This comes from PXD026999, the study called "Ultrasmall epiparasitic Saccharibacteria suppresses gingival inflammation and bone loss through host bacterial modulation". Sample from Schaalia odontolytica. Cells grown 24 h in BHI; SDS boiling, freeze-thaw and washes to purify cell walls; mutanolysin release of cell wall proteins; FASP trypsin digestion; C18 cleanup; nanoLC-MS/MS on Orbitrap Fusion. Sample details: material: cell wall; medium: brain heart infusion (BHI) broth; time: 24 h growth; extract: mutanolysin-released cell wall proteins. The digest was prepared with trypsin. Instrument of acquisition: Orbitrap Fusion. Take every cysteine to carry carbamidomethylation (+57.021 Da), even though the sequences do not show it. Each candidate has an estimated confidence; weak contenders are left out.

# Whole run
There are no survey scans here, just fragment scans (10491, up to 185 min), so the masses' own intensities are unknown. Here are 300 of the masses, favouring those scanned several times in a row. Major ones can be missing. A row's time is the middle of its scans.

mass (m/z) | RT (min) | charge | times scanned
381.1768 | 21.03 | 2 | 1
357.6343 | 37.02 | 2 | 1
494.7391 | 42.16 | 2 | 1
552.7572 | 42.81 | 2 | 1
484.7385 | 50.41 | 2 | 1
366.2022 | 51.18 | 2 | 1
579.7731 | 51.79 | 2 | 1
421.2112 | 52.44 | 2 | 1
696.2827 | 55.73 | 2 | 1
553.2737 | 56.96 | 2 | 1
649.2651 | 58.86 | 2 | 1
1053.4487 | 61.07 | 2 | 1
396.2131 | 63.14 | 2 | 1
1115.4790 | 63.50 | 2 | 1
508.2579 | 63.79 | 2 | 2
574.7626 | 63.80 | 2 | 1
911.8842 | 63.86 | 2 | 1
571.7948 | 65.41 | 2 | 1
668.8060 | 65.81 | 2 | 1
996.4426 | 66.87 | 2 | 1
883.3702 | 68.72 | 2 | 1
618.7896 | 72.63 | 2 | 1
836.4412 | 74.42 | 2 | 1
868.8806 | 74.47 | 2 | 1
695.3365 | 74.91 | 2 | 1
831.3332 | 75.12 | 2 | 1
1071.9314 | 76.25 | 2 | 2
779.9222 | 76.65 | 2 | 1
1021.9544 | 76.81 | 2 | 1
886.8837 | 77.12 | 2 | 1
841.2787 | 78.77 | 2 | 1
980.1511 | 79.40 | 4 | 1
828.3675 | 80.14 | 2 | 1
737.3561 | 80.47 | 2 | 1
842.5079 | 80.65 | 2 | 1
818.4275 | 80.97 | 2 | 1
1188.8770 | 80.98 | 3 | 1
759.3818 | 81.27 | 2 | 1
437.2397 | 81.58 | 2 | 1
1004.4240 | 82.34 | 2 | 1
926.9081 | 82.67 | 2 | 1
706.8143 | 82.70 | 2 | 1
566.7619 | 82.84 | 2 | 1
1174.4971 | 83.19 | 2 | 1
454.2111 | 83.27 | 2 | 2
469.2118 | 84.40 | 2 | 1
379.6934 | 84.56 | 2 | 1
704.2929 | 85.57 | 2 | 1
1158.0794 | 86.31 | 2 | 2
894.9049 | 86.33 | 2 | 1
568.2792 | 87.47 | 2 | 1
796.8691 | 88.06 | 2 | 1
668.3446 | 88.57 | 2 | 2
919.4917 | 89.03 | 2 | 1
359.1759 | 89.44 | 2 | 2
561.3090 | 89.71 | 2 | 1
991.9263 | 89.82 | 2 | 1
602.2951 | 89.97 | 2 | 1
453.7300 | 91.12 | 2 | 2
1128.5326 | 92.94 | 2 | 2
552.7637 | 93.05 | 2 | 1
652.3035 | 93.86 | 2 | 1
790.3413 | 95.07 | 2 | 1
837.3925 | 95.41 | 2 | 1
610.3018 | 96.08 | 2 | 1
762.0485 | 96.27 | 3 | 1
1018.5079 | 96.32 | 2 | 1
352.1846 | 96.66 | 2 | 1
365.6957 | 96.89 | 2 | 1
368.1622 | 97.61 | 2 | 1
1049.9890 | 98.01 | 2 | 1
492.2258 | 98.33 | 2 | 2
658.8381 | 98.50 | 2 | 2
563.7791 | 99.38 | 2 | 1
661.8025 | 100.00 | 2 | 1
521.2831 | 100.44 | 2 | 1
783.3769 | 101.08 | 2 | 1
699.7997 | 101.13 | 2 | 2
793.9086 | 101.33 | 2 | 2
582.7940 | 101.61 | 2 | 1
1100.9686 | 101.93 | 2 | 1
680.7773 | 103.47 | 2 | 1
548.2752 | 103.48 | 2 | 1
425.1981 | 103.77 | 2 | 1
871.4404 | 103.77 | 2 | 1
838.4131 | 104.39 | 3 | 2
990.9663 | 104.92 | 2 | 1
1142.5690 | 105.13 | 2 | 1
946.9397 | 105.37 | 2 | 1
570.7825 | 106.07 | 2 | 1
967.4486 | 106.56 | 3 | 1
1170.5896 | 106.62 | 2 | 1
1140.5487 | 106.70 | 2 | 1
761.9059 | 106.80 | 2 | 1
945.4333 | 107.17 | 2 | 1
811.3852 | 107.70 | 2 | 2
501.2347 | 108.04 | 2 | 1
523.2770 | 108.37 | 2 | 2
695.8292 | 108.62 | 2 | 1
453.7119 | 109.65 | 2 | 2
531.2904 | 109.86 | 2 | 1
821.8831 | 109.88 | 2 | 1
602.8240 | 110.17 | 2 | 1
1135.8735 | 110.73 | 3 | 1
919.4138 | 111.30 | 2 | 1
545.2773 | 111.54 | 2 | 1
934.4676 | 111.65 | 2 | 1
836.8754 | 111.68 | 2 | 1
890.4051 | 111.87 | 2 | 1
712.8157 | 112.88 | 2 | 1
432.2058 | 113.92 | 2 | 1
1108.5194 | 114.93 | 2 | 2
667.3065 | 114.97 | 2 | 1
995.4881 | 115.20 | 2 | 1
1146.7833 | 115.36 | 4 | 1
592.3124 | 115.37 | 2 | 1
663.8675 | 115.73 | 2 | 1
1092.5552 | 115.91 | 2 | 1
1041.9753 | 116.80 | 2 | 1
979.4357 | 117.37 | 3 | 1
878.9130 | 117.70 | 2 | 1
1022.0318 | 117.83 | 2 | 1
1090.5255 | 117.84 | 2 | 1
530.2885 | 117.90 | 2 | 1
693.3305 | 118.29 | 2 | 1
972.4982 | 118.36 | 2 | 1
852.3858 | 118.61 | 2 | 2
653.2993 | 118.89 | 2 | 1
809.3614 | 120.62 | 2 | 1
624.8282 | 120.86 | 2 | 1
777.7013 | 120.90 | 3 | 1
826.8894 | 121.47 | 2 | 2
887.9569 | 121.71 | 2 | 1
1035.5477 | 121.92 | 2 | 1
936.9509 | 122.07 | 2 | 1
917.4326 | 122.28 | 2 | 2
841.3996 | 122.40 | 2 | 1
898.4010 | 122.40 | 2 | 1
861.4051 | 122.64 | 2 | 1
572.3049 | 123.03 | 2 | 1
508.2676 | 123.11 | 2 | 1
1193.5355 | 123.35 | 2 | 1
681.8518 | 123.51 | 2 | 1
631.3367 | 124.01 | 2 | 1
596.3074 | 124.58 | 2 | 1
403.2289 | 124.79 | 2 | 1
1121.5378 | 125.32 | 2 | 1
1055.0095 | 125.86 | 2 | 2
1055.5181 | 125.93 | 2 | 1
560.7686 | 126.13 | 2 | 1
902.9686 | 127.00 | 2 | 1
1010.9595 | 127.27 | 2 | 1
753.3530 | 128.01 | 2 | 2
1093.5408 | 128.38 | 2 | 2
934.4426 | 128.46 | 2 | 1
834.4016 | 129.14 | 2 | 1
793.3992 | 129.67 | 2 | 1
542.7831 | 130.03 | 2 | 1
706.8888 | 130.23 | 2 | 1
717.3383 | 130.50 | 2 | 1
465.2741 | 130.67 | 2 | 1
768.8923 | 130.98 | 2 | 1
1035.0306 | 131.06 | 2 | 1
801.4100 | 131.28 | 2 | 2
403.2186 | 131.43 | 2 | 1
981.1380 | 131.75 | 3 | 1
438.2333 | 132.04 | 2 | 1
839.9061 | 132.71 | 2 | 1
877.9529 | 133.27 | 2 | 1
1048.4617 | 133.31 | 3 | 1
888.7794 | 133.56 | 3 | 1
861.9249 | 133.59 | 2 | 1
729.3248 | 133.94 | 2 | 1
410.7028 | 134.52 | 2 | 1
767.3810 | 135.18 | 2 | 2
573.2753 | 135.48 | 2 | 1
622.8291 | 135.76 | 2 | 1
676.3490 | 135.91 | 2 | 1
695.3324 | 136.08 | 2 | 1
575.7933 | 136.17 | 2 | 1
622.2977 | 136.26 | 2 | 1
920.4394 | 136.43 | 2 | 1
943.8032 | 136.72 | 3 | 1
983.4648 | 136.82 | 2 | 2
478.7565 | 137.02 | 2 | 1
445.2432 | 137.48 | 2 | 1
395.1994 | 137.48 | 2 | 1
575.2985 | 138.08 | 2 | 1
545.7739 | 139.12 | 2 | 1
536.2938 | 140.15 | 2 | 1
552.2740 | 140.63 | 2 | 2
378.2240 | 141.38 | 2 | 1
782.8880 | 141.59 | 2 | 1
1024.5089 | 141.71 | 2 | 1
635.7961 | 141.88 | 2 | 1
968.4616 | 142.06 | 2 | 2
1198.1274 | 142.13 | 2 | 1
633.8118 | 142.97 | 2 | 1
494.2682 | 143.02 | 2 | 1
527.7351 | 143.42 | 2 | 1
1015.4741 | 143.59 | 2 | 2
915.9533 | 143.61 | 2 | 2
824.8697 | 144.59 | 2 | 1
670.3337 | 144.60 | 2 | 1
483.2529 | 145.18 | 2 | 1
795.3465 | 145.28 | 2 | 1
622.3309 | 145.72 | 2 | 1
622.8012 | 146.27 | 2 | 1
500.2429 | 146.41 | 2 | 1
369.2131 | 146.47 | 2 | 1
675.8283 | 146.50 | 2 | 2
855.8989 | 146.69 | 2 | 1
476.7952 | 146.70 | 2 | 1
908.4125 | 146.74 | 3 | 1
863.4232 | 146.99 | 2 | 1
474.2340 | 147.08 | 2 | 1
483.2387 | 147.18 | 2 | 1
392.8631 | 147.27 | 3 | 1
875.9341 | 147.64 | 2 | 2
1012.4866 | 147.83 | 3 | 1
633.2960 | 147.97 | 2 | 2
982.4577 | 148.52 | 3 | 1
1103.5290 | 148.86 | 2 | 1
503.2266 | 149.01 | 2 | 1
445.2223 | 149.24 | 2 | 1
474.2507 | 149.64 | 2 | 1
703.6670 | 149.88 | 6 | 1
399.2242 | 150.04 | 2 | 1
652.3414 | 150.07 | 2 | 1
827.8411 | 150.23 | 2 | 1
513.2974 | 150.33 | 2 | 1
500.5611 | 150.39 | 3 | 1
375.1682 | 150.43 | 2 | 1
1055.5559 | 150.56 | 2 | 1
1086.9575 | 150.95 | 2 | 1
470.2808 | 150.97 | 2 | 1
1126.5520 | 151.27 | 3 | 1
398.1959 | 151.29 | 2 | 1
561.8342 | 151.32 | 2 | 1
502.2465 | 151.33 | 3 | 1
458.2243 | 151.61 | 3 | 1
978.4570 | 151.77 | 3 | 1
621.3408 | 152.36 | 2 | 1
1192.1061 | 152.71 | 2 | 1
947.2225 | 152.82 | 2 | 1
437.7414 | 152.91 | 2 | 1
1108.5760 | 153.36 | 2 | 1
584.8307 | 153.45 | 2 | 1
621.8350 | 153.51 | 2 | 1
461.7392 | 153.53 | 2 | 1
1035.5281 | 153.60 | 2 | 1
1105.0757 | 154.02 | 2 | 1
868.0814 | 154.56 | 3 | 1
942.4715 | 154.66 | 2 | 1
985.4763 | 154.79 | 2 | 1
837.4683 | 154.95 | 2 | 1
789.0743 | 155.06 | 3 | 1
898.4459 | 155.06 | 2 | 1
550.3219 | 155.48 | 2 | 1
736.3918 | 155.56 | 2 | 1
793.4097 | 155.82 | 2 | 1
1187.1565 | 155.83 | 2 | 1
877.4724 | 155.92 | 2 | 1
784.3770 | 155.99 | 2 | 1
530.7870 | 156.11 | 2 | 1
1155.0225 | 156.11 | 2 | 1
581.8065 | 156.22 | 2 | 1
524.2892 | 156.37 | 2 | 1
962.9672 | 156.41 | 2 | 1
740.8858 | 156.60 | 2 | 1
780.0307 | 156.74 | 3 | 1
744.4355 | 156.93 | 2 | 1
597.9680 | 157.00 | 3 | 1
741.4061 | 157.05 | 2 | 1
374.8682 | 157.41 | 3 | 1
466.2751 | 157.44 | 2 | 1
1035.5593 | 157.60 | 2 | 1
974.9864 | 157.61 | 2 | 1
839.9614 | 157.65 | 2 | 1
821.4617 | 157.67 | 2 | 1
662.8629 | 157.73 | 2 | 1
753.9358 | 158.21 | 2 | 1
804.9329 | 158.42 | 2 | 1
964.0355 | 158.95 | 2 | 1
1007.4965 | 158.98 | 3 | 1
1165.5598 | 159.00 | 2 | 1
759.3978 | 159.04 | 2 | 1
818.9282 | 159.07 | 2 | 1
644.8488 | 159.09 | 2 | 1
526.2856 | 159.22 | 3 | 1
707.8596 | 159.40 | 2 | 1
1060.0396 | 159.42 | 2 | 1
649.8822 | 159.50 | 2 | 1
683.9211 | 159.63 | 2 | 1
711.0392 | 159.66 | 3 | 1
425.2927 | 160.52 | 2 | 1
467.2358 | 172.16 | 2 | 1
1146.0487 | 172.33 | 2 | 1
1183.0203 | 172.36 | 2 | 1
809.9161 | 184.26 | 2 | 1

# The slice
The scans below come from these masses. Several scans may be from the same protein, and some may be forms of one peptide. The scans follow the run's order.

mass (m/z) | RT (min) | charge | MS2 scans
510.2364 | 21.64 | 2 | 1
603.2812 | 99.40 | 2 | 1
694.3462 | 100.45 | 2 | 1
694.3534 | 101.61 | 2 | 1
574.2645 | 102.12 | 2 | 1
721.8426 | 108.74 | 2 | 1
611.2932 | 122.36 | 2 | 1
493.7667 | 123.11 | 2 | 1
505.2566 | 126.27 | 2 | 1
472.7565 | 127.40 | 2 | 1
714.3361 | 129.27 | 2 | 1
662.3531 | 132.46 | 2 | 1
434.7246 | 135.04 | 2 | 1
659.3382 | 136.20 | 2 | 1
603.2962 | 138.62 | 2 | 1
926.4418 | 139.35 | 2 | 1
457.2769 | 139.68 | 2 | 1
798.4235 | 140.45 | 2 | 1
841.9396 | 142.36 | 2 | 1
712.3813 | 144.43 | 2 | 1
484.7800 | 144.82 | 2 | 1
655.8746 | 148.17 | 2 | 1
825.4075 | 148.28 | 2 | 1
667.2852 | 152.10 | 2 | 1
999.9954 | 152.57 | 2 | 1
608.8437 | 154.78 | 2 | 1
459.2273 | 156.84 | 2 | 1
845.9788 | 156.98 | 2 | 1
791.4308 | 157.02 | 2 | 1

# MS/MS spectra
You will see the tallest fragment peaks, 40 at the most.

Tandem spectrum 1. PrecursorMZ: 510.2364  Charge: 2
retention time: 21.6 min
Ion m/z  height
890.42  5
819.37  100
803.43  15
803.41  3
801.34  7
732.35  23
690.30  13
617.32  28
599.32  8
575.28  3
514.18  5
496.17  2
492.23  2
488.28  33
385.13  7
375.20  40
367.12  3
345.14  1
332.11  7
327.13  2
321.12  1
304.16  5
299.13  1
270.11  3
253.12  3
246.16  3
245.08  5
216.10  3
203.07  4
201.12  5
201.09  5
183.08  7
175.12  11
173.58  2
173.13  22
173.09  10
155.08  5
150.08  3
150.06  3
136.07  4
Assignments:
ion	m/z
y1	175.12
y2	304.16
y3	375.20
y4	488.28
y5	617.32
y6	732.35
y8	890.42
b2	201.09
y5-H2O	599.32
b2-H2O	183.08
b3-H2O	270.11
b4-H2O	385.13
b5-H2O	514.18
a2	173.09
internal-SD	203.07
internal-DE	245.08
internal-SDE	332.11
Best hit: EASDEIAER
Posterior probability: 99%
Source protein: DNA starvation/stationary phase protection protein (APY09_03800, A0A0V8RZJ2)

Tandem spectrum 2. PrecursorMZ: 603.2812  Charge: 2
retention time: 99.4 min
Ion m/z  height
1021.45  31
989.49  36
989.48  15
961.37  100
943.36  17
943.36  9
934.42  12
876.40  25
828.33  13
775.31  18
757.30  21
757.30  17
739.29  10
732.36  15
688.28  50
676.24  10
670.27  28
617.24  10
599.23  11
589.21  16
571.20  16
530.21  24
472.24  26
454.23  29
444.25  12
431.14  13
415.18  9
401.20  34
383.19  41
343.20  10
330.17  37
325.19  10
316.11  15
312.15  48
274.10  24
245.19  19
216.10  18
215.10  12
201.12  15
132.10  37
Assignments:
ion	m/z
y1	132.10
y2	245.19
b2	215.10
b4	415.18
b5	530.21
b6	617.24
b7	688.28
b8	775.31
b10	961.37
b6-H2O	599.23
b7-H2O	670.27
b8-H2O	757.30
b9-H2O	828.33
b10-H2O	943.36
internal-DSA	274.10
internal-DAE	316.11
internal-DAED	431.14
Best hit: VDAEDSASADIL
Posterior probability: 99%
Source protein: DNA starvation/stationary phase protection protein (APY09_03800, A0A0V8RZJ2)

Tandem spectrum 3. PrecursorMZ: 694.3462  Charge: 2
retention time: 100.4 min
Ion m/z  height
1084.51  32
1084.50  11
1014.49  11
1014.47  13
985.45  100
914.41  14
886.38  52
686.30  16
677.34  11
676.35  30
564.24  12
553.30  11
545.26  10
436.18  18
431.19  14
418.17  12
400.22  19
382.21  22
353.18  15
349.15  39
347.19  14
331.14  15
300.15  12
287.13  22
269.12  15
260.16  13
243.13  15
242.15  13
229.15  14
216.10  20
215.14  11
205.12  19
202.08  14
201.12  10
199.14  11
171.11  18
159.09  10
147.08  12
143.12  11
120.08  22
Assignments:
ion	m/z
y2	205.12
b2	171.11
b3	300.15
b8	886.38
b9	985.45
b10	1084.51
a2	143.12
Best hit: AVEVDQDEVVVVS
Posterior probability: 90%
Source protein: Glutamine--fructose-6-phosphate aminotransferase [isomerizing] (glmS, A0A0V8RY21)

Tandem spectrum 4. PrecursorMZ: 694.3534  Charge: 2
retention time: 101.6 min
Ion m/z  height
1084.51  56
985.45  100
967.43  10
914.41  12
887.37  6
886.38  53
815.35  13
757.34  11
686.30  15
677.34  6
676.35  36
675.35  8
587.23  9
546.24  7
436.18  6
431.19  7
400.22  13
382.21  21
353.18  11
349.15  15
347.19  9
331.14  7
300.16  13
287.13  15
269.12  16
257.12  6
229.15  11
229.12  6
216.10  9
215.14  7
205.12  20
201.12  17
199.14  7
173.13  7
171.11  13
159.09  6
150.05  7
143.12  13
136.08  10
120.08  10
The same precursor as scan 3. Shared peaks include scan 3's b2, b3, b8, b9, b10 and y2.
Assignments:
ion	m/z
y2	205.12
b2	171.11
b3	300.16
b7	757.34
b8	886.38
b9	985.45
b10	1084.51
b9-H2O	967.43
a2	143.12
internal-VV	199.14
internal-VE-CO	201.12
internal-VE	229.12
Best hit: AVEVDQDEVVVVS
Posterior probability: 99%
Source protein: Glutamine--fructose-6-phosphate aminotransferase [isomerizing] (glmS, A0A0V8RY21)

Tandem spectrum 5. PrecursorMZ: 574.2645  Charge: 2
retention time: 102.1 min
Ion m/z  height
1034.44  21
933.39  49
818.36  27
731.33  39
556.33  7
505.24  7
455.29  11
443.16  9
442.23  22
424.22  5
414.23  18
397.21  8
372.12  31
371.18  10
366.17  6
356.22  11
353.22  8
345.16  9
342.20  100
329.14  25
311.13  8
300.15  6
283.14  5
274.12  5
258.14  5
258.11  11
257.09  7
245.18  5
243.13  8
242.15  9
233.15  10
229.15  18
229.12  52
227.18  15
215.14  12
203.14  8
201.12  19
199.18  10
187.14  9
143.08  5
Assignments:
ion	m/z
y5	505.24
y7	731.33
y7^2+	366.17
y8	818.36
y9	933.39
y10	1034.44
b2	215.14
a2	187.14
Best hit: ITDSPEGEGSR
Posterior probability: 99%
Source protein: Phenylalanine--tRNA ligase beta subunit (pheT, A0A0V8RT70)

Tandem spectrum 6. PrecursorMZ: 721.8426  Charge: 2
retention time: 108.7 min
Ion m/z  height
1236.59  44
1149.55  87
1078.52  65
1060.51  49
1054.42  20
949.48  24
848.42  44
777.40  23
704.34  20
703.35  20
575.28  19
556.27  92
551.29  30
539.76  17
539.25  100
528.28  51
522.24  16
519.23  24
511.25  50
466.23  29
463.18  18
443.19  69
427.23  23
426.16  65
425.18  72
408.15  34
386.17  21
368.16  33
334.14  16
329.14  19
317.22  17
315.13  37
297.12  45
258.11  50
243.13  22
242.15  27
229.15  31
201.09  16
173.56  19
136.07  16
Assignments:
ion	m/z
b5	551.29
b7	777.40
b8	848.42
b9	949.48
b10	1078.52
b10^2+	539.76
b11	1149.55
b11^2+	575.28
b12	1236.59
b9-H2O^2+	466.23
b10-H2O	1060.51
Best hit: RPAPEPEATEASST
Posterior probability: 99%
Source protein: Prevent-host-death family protein (APY09_01175, A0A0V8RY65)

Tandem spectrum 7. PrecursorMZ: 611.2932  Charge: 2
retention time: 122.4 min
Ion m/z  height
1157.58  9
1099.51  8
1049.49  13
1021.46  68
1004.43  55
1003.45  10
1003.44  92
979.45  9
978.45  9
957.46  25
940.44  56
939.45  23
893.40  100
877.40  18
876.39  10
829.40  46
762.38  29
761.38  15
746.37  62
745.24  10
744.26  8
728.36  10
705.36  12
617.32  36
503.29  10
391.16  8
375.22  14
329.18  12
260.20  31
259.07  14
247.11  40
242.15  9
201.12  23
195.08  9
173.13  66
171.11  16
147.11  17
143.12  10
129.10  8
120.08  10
Assignments:
ion	m/z
y1	147.11
y2	260.20
y3	375.22
y4	503.29
y5	617.32
y6	746.37
y7	893.40
y8	1021.46
b2	201.12
b3	329.18
y1-H2O	129.10
y6-H2O	728.36
y7-CH4SO	829.40
y8-CH4SO	957.46
y8-H2O	1003.45
y8-NH3	1004.43
a2	173.13
internal-LQ	242.15
Best hit: SLQM(ox)ENQDLK
Posterior probability: 99%
Source protein: Cell wall synthesis protein Wag31 (APY09_08915, A0A0V8RR84)

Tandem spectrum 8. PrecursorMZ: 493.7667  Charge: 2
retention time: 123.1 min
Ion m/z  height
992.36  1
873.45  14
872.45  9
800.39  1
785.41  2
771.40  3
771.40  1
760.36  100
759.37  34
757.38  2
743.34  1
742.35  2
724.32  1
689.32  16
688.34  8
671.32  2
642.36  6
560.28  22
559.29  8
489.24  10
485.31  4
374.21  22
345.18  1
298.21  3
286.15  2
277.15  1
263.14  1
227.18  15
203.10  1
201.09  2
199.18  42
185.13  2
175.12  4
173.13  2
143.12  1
Assignments:
ion	m/z
y1	175.12
y4	489.24
y5	560.28
y6	689.32
y7	760.36
y8	873.45
b2	227.18
b3	298.21
y2-H2O	286.15
y6-H2O	671.32
y7-H2O	742.35
y7-NH3	743.34
a2	199.18
internal-IA	185.13
internal-AE	201.09
Best hit: IIAEANAER
Posterior probability: 99%
Source protein: Cell wall synthesis protein Wag31 (APY09_08915, A0A0V8RR84) (or a close relative)

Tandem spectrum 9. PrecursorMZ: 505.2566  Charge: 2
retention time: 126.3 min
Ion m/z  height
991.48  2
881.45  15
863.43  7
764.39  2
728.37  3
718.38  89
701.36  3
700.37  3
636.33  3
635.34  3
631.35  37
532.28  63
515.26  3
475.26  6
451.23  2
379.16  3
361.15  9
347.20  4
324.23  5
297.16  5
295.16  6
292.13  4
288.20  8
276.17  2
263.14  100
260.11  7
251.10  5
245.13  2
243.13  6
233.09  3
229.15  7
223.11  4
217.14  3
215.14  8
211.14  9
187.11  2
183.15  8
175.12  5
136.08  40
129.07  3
Assignments:
ion	m/z
y1	175.12
y2	276.17
y3	347.20
y4	475.26
y5	532.28
y6	631.35
y7	718.38
y8	881.45
b2	129.07
b3	292.13
b4	379.16
y5-NH3	515.26
y7-H2O	700.37
y7-NH3	701.36
y8-H2O	863.43
b4-H2O	361.15
internal-SV	187.11
internal-YS-CO	223.11
internal-YS-H2O	233.09
internal-YS	251.10
immonium Y	136.08
Best hit: GAYSVGQATR
Posterior probability: 99%
Source protein: TetR family transcriptional regulator (APY09_01460, A0A0V8RYN9)

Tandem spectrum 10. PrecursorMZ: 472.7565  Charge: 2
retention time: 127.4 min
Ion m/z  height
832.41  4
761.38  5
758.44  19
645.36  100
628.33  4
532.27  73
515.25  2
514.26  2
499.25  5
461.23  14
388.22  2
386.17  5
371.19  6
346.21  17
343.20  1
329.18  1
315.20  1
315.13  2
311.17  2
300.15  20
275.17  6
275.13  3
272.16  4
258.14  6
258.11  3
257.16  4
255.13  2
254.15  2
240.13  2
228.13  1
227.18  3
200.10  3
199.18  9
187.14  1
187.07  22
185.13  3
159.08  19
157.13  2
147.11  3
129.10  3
Assignments:
ion	m/z
y1	147.11
y2	275.17
y3	346.21
y4	461.23
y5	532.27
y6	645.36
y7	758.44
b2	187.07
b3	300.15
y1-H2O	129.10
y2-H2O	257.16
y2-NH3	258.14
y3-NH3	329.18
y5-H2O	514.26
y5-NH3	515.25
y6-NH3	628.33
a2	159.08
a3	272.16
internal-AI-CO	157.13
internal-AI	185.13
internal-II-CO	199.18
internal-AQ	200.10
internal-II	227.18
internal-ADA	258.11
internal-DAQ	315.13
internal-IADA	371.19
internal-ADAQ	386.17
Best hit: DAIIADAQK
Posterior probability: 99%
Source protein: Cell wall synthesis protein Wag31 (APY09_08915, A0A0V8RR84)

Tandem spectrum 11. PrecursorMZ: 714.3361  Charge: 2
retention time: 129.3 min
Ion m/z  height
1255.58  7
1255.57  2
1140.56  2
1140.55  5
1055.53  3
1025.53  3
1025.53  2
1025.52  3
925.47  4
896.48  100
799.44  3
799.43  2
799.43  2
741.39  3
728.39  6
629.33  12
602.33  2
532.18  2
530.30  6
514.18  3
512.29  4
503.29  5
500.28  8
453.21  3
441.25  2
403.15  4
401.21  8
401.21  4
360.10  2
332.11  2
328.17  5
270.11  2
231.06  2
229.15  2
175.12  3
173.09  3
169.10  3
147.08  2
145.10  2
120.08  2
Assignments:
ion	m/z
y1	175.12
y3	401.21
y4	500.28
y5	629.33
y6	728.39
y7	799.43
y8	896.48
y9	1025.53
y10	1140.55
y11	1255.58
b2	173.09
b4	403.15
b5	532.18
b3-H2O	270.11
b5-H2O	514.18
a2	145.10
internal-PA	169.10
internal-DD	231.06
internal-TDD	332.11
internal-DDE	360.10
Best hit: ATDDEPAVEVPER
Posterior probability: 99%
Source protein: Prevent-host-death family protein (APY09_01175, A0A0V8RY65)

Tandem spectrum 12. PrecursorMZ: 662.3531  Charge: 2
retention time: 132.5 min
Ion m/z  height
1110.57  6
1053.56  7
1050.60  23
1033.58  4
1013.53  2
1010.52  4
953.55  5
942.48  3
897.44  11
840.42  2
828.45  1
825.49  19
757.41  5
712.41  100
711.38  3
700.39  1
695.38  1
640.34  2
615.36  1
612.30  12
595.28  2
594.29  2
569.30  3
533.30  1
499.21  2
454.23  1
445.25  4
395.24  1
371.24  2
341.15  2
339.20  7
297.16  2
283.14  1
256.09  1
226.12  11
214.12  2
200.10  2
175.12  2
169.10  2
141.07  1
Assignments:
ion	m/z
y1	175.12
y4	445.25
y6	615.36
y7	712.41
y8	825.49
y9	953.55
y10	1050.60
b5	499.21
b6	612.30
y7-NH3	695.38
y10-NH3	1033.58
b2-H2O	141.07
b3-H2O	256.09
b6-H2O	594.29
internal-PA	169.10
internal-AQ	200.10
internal-PQ	226.12
internal-PQL	339.20
internal-DPQ	341.15
internal-DPQL	454.23
Best hit: GTDPQLPAVAAQR
Posterior probability: 99%
Source protein: Phenylalanine--tRNA ligase beta subunit (pheT, A0A0V8RT70)

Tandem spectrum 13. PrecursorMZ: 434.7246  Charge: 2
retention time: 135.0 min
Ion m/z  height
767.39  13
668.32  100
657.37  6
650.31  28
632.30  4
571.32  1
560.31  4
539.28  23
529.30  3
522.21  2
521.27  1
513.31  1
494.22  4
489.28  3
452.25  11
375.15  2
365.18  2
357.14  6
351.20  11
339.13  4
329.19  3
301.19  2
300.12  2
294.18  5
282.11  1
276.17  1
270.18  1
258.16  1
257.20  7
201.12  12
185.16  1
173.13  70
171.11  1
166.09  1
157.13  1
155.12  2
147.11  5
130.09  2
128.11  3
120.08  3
Assignments:
ion	m/z
y1	147.11
y2	294.18
y3	351.20
y4	452.25
y5	539.28
y6	668.32
y7	767.39
b2	201.12
y1-NH3	130.09
y2-H2O	276.17
y5-H2O	521.27
y6-H2O	650.31
a2	173.13
internal-ESTG	375.15
immonium F	120.08
Best hit: TVESTGFK
Posterior probability: 99%
Source protein: DNA starvation/stationary phase protection protein (APY09_03800, A0A0V8RZJ2)

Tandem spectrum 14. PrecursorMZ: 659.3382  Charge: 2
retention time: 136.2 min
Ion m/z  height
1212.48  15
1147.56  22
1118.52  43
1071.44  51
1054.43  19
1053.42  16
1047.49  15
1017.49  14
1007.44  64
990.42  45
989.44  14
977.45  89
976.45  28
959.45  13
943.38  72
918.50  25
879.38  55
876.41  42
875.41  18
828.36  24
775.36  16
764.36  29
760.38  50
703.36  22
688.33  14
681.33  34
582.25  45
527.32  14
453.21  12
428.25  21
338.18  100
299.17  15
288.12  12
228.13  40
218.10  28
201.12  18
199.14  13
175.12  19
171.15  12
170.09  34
Assignments:
ion	m/z
y1	175.12
y8	876.41
y9	977.45
y11	1147.56
b3	228.13
y9-H2O	959.45
Best hit: VAGLTGTDEEVAR
Posterior probability: 90%
Source protein: Glutamine--fructose-6-phosphate aminotransferase [isomerizing] (glmS, A0A0V8RY21)

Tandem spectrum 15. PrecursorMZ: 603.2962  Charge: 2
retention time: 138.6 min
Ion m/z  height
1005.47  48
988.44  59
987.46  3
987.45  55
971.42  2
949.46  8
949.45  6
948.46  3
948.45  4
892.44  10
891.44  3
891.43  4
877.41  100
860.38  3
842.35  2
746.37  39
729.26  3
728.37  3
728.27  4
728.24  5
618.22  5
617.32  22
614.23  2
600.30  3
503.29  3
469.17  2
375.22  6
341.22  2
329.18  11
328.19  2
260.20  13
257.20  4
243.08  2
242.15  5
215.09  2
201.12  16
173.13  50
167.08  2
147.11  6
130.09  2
Compared with scan 7, this peptide measures about 15.99 Da lighter. Recurring here: scan 7's b2, b3, y1, y2, y3, y5 and y6. Moved by the same mass: that scan's y7 to 877.41, y8 to 1005.47.
Assignments:
ion	m/z
y1	147.11
y2	260.20
y3	375.22
y5	617.32
y6	746.37
y7	877.41
y8	1005.47
b2	201.12
b3	329.18
y1-NH3	130.09
y7-NH3	860.38
y8-H2O	987.46
y8-NH3	988.44
a2	173.13
internal-LQ	242.15
Best hit: SLQMENQDLK
Posterior probability: 99%
Source protein: Cell wall synthesis protein Wag31 (APY09_08915, A0A0V8RR84)

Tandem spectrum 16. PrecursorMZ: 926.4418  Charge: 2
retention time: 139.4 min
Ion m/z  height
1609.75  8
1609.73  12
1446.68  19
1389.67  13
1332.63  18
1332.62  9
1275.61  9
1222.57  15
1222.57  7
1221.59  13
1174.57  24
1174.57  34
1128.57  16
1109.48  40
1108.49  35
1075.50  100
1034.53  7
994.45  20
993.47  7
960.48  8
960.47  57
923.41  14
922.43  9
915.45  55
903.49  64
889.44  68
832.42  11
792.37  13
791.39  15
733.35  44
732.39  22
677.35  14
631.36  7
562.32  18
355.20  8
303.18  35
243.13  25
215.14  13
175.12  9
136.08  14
Assignments:
ion	m/z
y1	175.12
y2	303.18
y6	733.35
y7	832.42
y8	889.44
y9	960.47
y10	1075.50
y11	1174.57
y12	1275.61
y13	1332.63
y14	1389.67
y15	1446.68
y16	1609.75
b2	243.13
a2	215.14
immonium Y	136.08
Best hit: LEYGGGTVDAGVTDVDQR
Posterior probability: 99%
Source protein: Phenylalanine--tRNA ligase beta subunit (pheT, A0A0V8RT70)

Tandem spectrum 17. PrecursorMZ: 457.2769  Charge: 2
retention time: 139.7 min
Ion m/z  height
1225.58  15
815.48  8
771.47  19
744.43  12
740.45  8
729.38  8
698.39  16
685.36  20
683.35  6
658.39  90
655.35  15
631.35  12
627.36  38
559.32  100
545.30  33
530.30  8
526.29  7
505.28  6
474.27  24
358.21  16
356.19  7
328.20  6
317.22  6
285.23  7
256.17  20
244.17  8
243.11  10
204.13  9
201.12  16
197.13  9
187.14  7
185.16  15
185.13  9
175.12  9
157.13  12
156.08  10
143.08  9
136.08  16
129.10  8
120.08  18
Assignments:
ion	m/z
y2	204.13
y3	317.22
y6	559.32
y7	658.39
y8	771.47
b2	143.08
b3	256.17
y1-H2O	129.10
internal-GAN	243.11
internal-GANI	356.19
Best hit: AAIVGANIGK
Posterior probability: 99%
Source protein: Dihydroorotate dehydrogenase (quinone) (APY09_06990, A0A0V8RSY9)

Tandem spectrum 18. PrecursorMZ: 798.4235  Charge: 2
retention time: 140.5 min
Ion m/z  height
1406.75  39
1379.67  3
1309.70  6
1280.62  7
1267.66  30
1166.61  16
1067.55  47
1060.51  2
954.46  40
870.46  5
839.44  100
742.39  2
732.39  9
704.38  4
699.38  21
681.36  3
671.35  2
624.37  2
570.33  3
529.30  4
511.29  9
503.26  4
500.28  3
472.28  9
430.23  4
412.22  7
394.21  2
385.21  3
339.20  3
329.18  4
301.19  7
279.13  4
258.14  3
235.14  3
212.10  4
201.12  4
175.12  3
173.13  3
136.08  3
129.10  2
Assignments:
ion	m/z
y1	175.12
y4	500.28
y6	671.35
y7	742.39
y8	839.44
y9	954.46
y10	1067.55
y11	1166.61
y12	1267.66
b4	329.18
b5	430.23
b6	529.30
b3-H2O	212.10
b5-H2O	412.22
b6-H2O	511.29
b7-H2O	624.37
a4	301.19
internal-VT-CO	173.13
internal-VT	201.12
internal-TGV	258.14
Best hit: ATGVTVIDPAGNPVER
Posterior probability: 99%
Source protein: Glutamine--fructose-6-phosphate aminotransferase [isomerizing] (glmS, A0A0V8RY21)

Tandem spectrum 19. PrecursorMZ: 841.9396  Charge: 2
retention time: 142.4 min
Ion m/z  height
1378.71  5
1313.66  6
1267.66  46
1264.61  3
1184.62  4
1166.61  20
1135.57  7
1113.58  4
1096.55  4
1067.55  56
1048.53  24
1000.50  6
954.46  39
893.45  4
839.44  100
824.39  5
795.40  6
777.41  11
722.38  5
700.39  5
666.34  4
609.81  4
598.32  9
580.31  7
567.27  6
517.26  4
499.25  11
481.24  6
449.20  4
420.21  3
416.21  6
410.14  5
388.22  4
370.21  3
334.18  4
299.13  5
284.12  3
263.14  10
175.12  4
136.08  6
Against scan 18, this peptide measures about 87.03 Da heavier. Recurring here: scan 18's y1, y8, y9, y10, y11 and y12. Moved by the same mass: scan 18's b4 to 416.21 (b5 here), b5 to 517.26 (b6 here).
Assignments:
ion	m/z
y1	175.12
y8	839.44
y9	954.46
y10	1067.55
y11	1166.61
y12	1267.66
b5	416.21
b6	517.26
b4-H2O	299.13
b6-H2O	499.25
b7-H2O	598.32
a5	388.22
internal-DPA	284.12
Best hit: SATGVTVIDPAGNPVER
Posterior probability: 90%
Source protein: Glutamine--fructose-6-phosphate aminotransferase [isomerizing] (glmS, A0A0V8RY21)

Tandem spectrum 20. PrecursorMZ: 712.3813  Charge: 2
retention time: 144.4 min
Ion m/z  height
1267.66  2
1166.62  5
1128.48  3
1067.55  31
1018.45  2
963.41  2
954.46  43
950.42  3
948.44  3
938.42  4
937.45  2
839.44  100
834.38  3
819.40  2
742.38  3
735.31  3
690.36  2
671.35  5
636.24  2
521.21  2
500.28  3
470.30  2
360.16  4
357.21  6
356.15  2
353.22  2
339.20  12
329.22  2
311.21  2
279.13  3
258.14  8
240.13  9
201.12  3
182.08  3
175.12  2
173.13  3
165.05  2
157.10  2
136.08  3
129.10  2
Against scan 18, the neutral mass is about 172.08 Da lighter. Recurring here: scan 18's y4, y6, y7, y8, y9, y10, y11 and y12. Shifted by that mass: that scan's b4 to 157.10 (b2 here), b5 to 258.14 (b3 here), b6 to 357.21 (b4 here).
Assignments:
ion	m/z
y1	175.12
y4	500.28
y6	671.35
y7	742.38
y8	839.44
y9	954.46
y10	1067.55
y11	1166.62
y12	1267.66
b2	157.10
b3	258.14
b4	357.21
b5	470.30
b3-H2O	240.13
b4-H2O	339.20
a2	129.10
a4	329.22
internal-VT-CO	173.13
internal-VT	201.12
Best hit: GVTVIDPAGNPVER
Posterior probability: 99%
Source protein: Glutamine--fructose-6-phosphate aminotransferase [isomerizing] (glmS, A0A0V8RY21)

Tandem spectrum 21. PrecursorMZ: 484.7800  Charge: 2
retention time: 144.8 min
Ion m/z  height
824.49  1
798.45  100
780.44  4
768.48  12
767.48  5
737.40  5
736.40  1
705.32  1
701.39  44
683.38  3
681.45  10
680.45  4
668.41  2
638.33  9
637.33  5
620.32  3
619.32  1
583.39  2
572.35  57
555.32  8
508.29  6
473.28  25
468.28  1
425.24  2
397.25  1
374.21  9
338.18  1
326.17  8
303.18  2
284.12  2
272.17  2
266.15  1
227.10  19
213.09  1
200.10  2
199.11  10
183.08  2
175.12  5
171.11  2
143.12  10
Assignments:
ion	m/z
y1	175.12
y2	303.18
y3	374.21
y4	473.28
y5	572.35
y6	701.39
y7	798.45
b2	171.11
y5-NH3	555.32
y6-H2O	683.38
y7-H2O	780.44
a2	143.12
internal-PE-CO	199.11
internal-AQ	200.10
internal-PE	227.10
internal-PEV	326.17
internal-PEVV	425.24
Best hit: GLPEVVAQR
Posterior probability: 99%
Source protein: DNA starvation/stationary phase protection protein (APY09_03800, A0A0V8RZJ2)

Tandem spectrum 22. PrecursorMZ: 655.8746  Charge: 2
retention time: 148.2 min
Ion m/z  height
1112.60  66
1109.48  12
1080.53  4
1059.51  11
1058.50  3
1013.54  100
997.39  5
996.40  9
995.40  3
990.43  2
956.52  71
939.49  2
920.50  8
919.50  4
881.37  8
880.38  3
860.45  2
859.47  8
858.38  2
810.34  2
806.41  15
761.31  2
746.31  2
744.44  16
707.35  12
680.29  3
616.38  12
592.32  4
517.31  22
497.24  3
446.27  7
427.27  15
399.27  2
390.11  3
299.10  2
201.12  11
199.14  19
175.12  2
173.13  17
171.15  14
Assignments:
ion	m/z
y1	175.12
y4	446.27
y5	517.31
y6	616.38
y7	744.44
y9	956.52
y10	1013.54
y11	1112.60
b2	199.14
y9-NH3	939.49
a2	171.15
Best hit: VVVGPDQVAGLTR
Posterior probability: 99%
Source protein: Prevent-host-death family protein (APY09_01175, A0A0V8RY65)

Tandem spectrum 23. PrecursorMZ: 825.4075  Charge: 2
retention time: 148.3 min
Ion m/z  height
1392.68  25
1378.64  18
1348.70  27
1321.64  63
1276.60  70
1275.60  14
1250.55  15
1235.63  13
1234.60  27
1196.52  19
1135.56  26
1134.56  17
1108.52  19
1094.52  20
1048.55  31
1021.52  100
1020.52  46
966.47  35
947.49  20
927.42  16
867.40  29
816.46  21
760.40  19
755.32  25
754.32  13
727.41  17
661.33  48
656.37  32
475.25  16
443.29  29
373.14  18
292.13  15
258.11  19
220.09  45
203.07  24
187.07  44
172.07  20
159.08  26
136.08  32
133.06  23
Assignments:
ion	m/z
y7	816.46
y8	947.49
y9	1048.55
y11	1234.60
y12	1321.64
y12^2+	661.33
Best hit: ISQSGETMDTIQAIR
Posterior probability: 70%
Source protein: Glutamine--fructose-6-phosphate aminotransferase [isomerizing] (glmS, A0A0V8RY21), if the peptide is right

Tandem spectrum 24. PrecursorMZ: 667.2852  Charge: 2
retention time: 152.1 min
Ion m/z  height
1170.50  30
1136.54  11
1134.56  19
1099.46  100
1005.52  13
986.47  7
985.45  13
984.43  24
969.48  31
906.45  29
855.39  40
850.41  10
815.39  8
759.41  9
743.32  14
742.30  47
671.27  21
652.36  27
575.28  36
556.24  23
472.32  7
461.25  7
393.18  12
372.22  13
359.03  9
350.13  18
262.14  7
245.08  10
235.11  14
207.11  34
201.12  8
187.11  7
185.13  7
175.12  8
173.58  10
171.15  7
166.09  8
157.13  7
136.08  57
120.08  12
Assignments:
ion	m/z
y2	262.14
y3	393.18
y4	556.24
y5	671.27
y6	742.30
y7	855.39
y8	984.43
y9	1099.46
y10	1170.50
b2	235.11
b3	350.13
a2	207.11
internal-IA-CO	157.13
internal-IA	185.13
internal-DE	245.08
immonium Y	136.08
Best hit: YADEIADYMDK
Posterior probability: 99%
Source protein: Glutamine--fructose-6-phosphate aminotransferase [isomerizing] (glmS, A0A0V8RY21)

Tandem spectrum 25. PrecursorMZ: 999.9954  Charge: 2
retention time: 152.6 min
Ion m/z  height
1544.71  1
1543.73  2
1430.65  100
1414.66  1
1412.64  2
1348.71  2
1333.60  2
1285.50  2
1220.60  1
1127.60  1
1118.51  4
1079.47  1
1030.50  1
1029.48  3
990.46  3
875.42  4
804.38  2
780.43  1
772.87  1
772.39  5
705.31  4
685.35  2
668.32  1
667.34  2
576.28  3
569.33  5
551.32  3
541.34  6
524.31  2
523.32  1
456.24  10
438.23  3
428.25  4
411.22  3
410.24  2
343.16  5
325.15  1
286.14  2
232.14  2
Assignments:
ion	m/z
y2	232.14
y6	576.28
y7	705.31
y8	804.38
y9	875.42
y10	990.46
y11	1118.51
y13	1333.60
y14	1430.65
y15	1543.73
y15^2+	772.39
b4	343.16
b5	456.24
b6	569.33
y14-H2O	1412.64
b4-H2O	325.15
b5-H2O	438.23
b6-H2O	551.32
a5	428.25
a6	541.34
internal-IGD	286.14
Best hit: GIGDLIPSQQDAVEAASDGR
Posterior probability: 99%
Source protein: Prevent-host-death family protein (APY09_01175, A0A0V8RY65)

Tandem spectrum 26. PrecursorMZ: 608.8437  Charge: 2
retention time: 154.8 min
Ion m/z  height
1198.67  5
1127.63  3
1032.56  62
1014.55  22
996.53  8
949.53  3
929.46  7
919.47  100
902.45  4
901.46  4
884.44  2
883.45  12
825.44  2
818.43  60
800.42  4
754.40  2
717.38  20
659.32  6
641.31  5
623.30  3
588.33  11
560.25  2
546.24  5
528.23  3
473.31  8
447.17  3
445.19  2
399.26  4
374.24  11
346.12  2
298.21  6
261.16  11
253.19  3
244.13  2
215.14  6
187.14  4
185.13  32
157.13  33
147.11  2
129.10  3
Assignments:
ion	m/z
y1	147.11
y2	261.16
y3	374.24
y4	473.31
y5	588.33
y6	717.38
y7	818.43
y8	919.47
y9	1032.56
b2	185.13
b3	298.21
b4	399.26
y1-H2O	129.10
y2-NH3	244.13
y7-H2O	800.42
y8-H2O	901.46
y8-NH3	902.45
y9-H2O	1014.55
y10-H2O	1127.63
b8-H2O	825.44
a2	157.13
internal-LT-CO	187.14
internal-LT	215.14
internal-TED	346.12
internal-TEDV	445.19
internal-TTED	447.17
Best hit: ALLTTEDVLNK
Posterior probability: 99%
Source protein: Cell wall synthesis protein Wag31 (APY09_08915, A0A0V8RR84)

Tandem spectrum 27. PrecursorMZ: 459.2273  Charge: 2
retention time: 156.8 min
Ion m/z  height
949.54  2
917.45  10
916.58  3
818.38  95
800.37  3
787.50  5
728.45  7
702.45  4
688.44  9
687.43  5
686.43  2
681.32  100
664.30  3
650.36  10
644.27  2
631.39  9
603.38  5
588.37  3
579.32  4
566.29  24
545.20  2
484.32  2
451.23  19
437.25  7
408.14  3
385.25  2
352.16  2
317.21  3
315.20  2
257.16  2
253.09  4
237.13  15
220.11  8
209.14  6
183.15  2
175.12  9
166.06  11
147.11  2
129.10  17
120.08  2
Assignments:
ion	m/z
y1	175.12
y3	437.25
y4	566.29
y5	681.32
y6	818.38
b2	237.13
b3	352.16
b5	644.27
y2-NH3	257.16
y5-NH3	664.30
y6-H2O	800.37
a2	209.14
precursor	917.45
internal-HD	253.09
internal-DEY	408.14
internal-HDEY	545.20
Best hit: VHDEYVR
Posterior probability: 99%
Source protein: Cell wall synthesis protein Wag31 (APY09_08915, A0A0V8RR84)

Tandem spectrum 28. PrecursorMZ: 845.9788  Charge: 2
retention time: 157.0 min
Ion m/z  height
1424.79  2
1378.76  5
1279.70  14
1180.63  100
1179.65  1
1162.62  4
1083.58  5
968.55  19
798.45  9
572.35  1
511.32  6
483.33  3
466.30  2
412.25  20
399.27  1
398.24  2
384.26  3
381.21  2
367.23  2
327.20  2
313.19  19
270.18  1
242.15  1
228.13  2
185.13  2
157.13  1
Assignments:
ion	m/z
y5	572.35
y7	798.45
y9	968.55
y10	1083.58
y11	1180.63
y12	1279.70
y13	1378.76
b2	185.13
b3	313.19
b4	412.25
b5	511.32
y11-H2O	1162.62
a2	157.13
a4	384.26
a5	483.33
internal-QV	228.13
internal-LQ	242.15
internal-VVA	270.18
internal-QVV	327.20
internal-VVAQ	398.24
Best hit: ALQVVPN(deam)GLPEVVAQR
Posterior probability: 99%
Source protein: DNA starvation/stationary phase protection protein (APY09_03800, A0A0V8RZJ2)

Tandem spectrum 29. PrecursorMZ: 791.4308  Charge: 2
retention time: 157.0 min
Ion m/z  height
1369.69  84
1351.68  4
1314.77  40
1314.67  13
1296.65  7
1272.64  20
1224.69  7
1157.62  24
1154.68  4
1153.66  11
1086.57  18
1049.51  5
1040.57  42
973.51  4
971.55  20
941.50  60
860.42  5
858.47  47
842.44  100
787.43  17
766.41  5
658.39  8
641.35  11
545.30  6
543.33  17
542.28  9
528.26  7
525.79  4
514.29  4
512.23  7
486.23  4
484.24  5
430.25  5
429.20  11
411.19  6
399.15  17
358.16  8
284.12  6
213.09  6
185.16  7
Assignments:
ion	m/z
y4	430.25
y5	543.33
y8	842.44
y9	941.50
y10	1040.57
y11	1153.66
y12	1224.69
b3	358.16
b4	429.20
b5	542.28
b6	641.35
b4-H2O	411.19
a5	514.29
Best hit: EDIALVVPSDIPASR
Posterior probability: 95%
Source protein: Phenylalanine--tRNA ligase beta subunit (pheT, A0A0V8RT70)

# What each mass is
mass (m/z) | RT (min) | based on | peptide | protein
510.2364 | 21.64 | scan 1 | EASDEIAER | DNA starvation/stationary phase protection protein (A0A0V8RZJ2)
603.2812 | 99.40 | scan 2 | VDAEDSASADIL | DNA starvation/stationary phase protection protein (A0A0V8RZJ2)
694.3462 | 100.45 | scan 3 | AVEVDQDEVVVVS | glmS
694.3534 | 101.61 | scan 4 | AVEVDQDEVVVVS | glmS
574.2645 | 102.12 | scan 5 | ITDSPEGEGSR | pheT
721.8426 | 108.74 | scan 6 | RPAPEPEATEASST | Prevent-host-death family protein (A0A0V8RY65)
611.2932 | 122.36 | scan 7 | SLQM(ox)ENQDLK | Cell wall synthesis protein Wag31 (A0A0V8RR84)
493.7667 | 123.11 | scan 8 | IIAEANAER | Cell wall synthesis protein Wag31 (A0A0V8RR84) (or a close relative)
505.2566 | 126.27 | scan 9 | GAYSVGQATR | TetR family transcriptional regulator (A0A0V8RYN9)
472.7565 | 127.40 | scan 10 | DAIIADAQK | Cell wall synthesis protein Wag31 (A0A0V8RR84)
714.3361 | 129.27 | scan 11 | ATDDEPAVEVPER | Prevent-host-death family protein (A0A0V8RY65)
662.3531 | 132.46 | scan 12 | GTDPQLPAVAAQR | pheT
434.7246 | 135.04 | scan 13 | TVESTGFK | DNA starvation/stationary phase protection protein (A0A0V8RZJ2)
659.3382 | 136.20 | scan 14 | VAGLTGTDEEVAR | glmS
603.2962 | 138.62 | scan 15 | SLQMENQDLK | Cell wall synthesis protein Wag31 (A0A0V8RR84)
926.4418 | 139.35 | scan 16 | LEYGGGTVDAGVTDVDQR | pheT
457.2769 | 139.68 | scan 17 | AAIVGANIGK | Dihydroorotate dehydrogenase (quinone) (A0A0V8RSY9)
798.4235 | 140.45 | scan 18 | ATGVTVIDPAGNPVER | glmS
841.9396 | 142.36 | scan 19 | SATGVTVIDPAGNPVER | glmS
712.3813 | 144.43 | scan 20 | GVTVIDPAGNPVER | glmS
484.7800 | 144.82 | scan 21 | GLPEVVAQR | DNA starvation/stationary phase protection protein (A0A0V8RZJ2)
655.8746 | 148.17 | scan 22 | VVVGPDQVAGLTR | Prevent-host-death family protein (A0A0V8RY65)
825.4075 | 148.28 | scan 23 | ISQSGETMDTIQAIR (uncertain) | glmS, if the peptide is right
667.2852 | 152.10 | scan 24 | YADEIADYMDK | glmS
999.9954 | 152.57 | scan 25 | GIGDLIPSQQDAVEAASDGR | Prevent-host-death family protein (A0A0V8RY65)
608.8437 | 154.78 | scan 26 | ALLTTEDVLNK | Cell wall synthesis protein Wag31 (A0A0V8RR84)
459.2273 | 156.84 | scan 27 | VHDEYVR | Cell wall synthesis protein Wag31 (A0A0V8RR84)
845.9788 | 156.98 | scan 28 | ALQVVPN(deam)GLPEVVAQR | DNA starvation/stationary phase protection protein (A0A0V8RZJ2)
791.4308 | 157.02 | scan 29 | EDIALVVPSDIPASR | pheT

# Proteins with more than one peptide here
- Scans 1, 2, 13, 21 and 28: 5 peptides of DNA starvation/stationary phase protection protein (APY09_03800, A0A0V8RZJ2). These scans cover residues 2-9, 60-68, 71-86 and 124-135 of its 156 residues.
- Scans 3, 4, 14, 18, 19, 20 and 24: 6 peptides of Glutamine--fructose-6-phosphate aminotransferase [isomerizing] (glmS, A0A0V8RY21). These scans cover residues 153-165, 229-257 and 452-462 of its 637 residues. Scan 23 may belong here too.
- Scans 5, 12, 16 and 29: 4 peptides of Phenylalanine--tRNA ligase beta subunit (pheT, A0A0V8RT70). These scans cover residues 338-348, 402-414, 420-437 and 795-809 of its 882 residues.
- Scans 6, 11, 22 and 25: 4 peptides of Prevent-host-death family protein (APY09_01175, A0A0V8RY65). These scans cover residues 9-22, 272-291, 1002-1014 and 1217-1229 of its 1398 residues.
- Scans 7, 8, 10, 15, 26 and 27: 5 peptides of Cell wall synthesis protein Wag31 (APY09_08915, A0A0V8RR84). These scans cover residues 2-12, 41-50, 111-117 and 126-143 of its 193 residues. 1 of the peptides could also come from a close relative.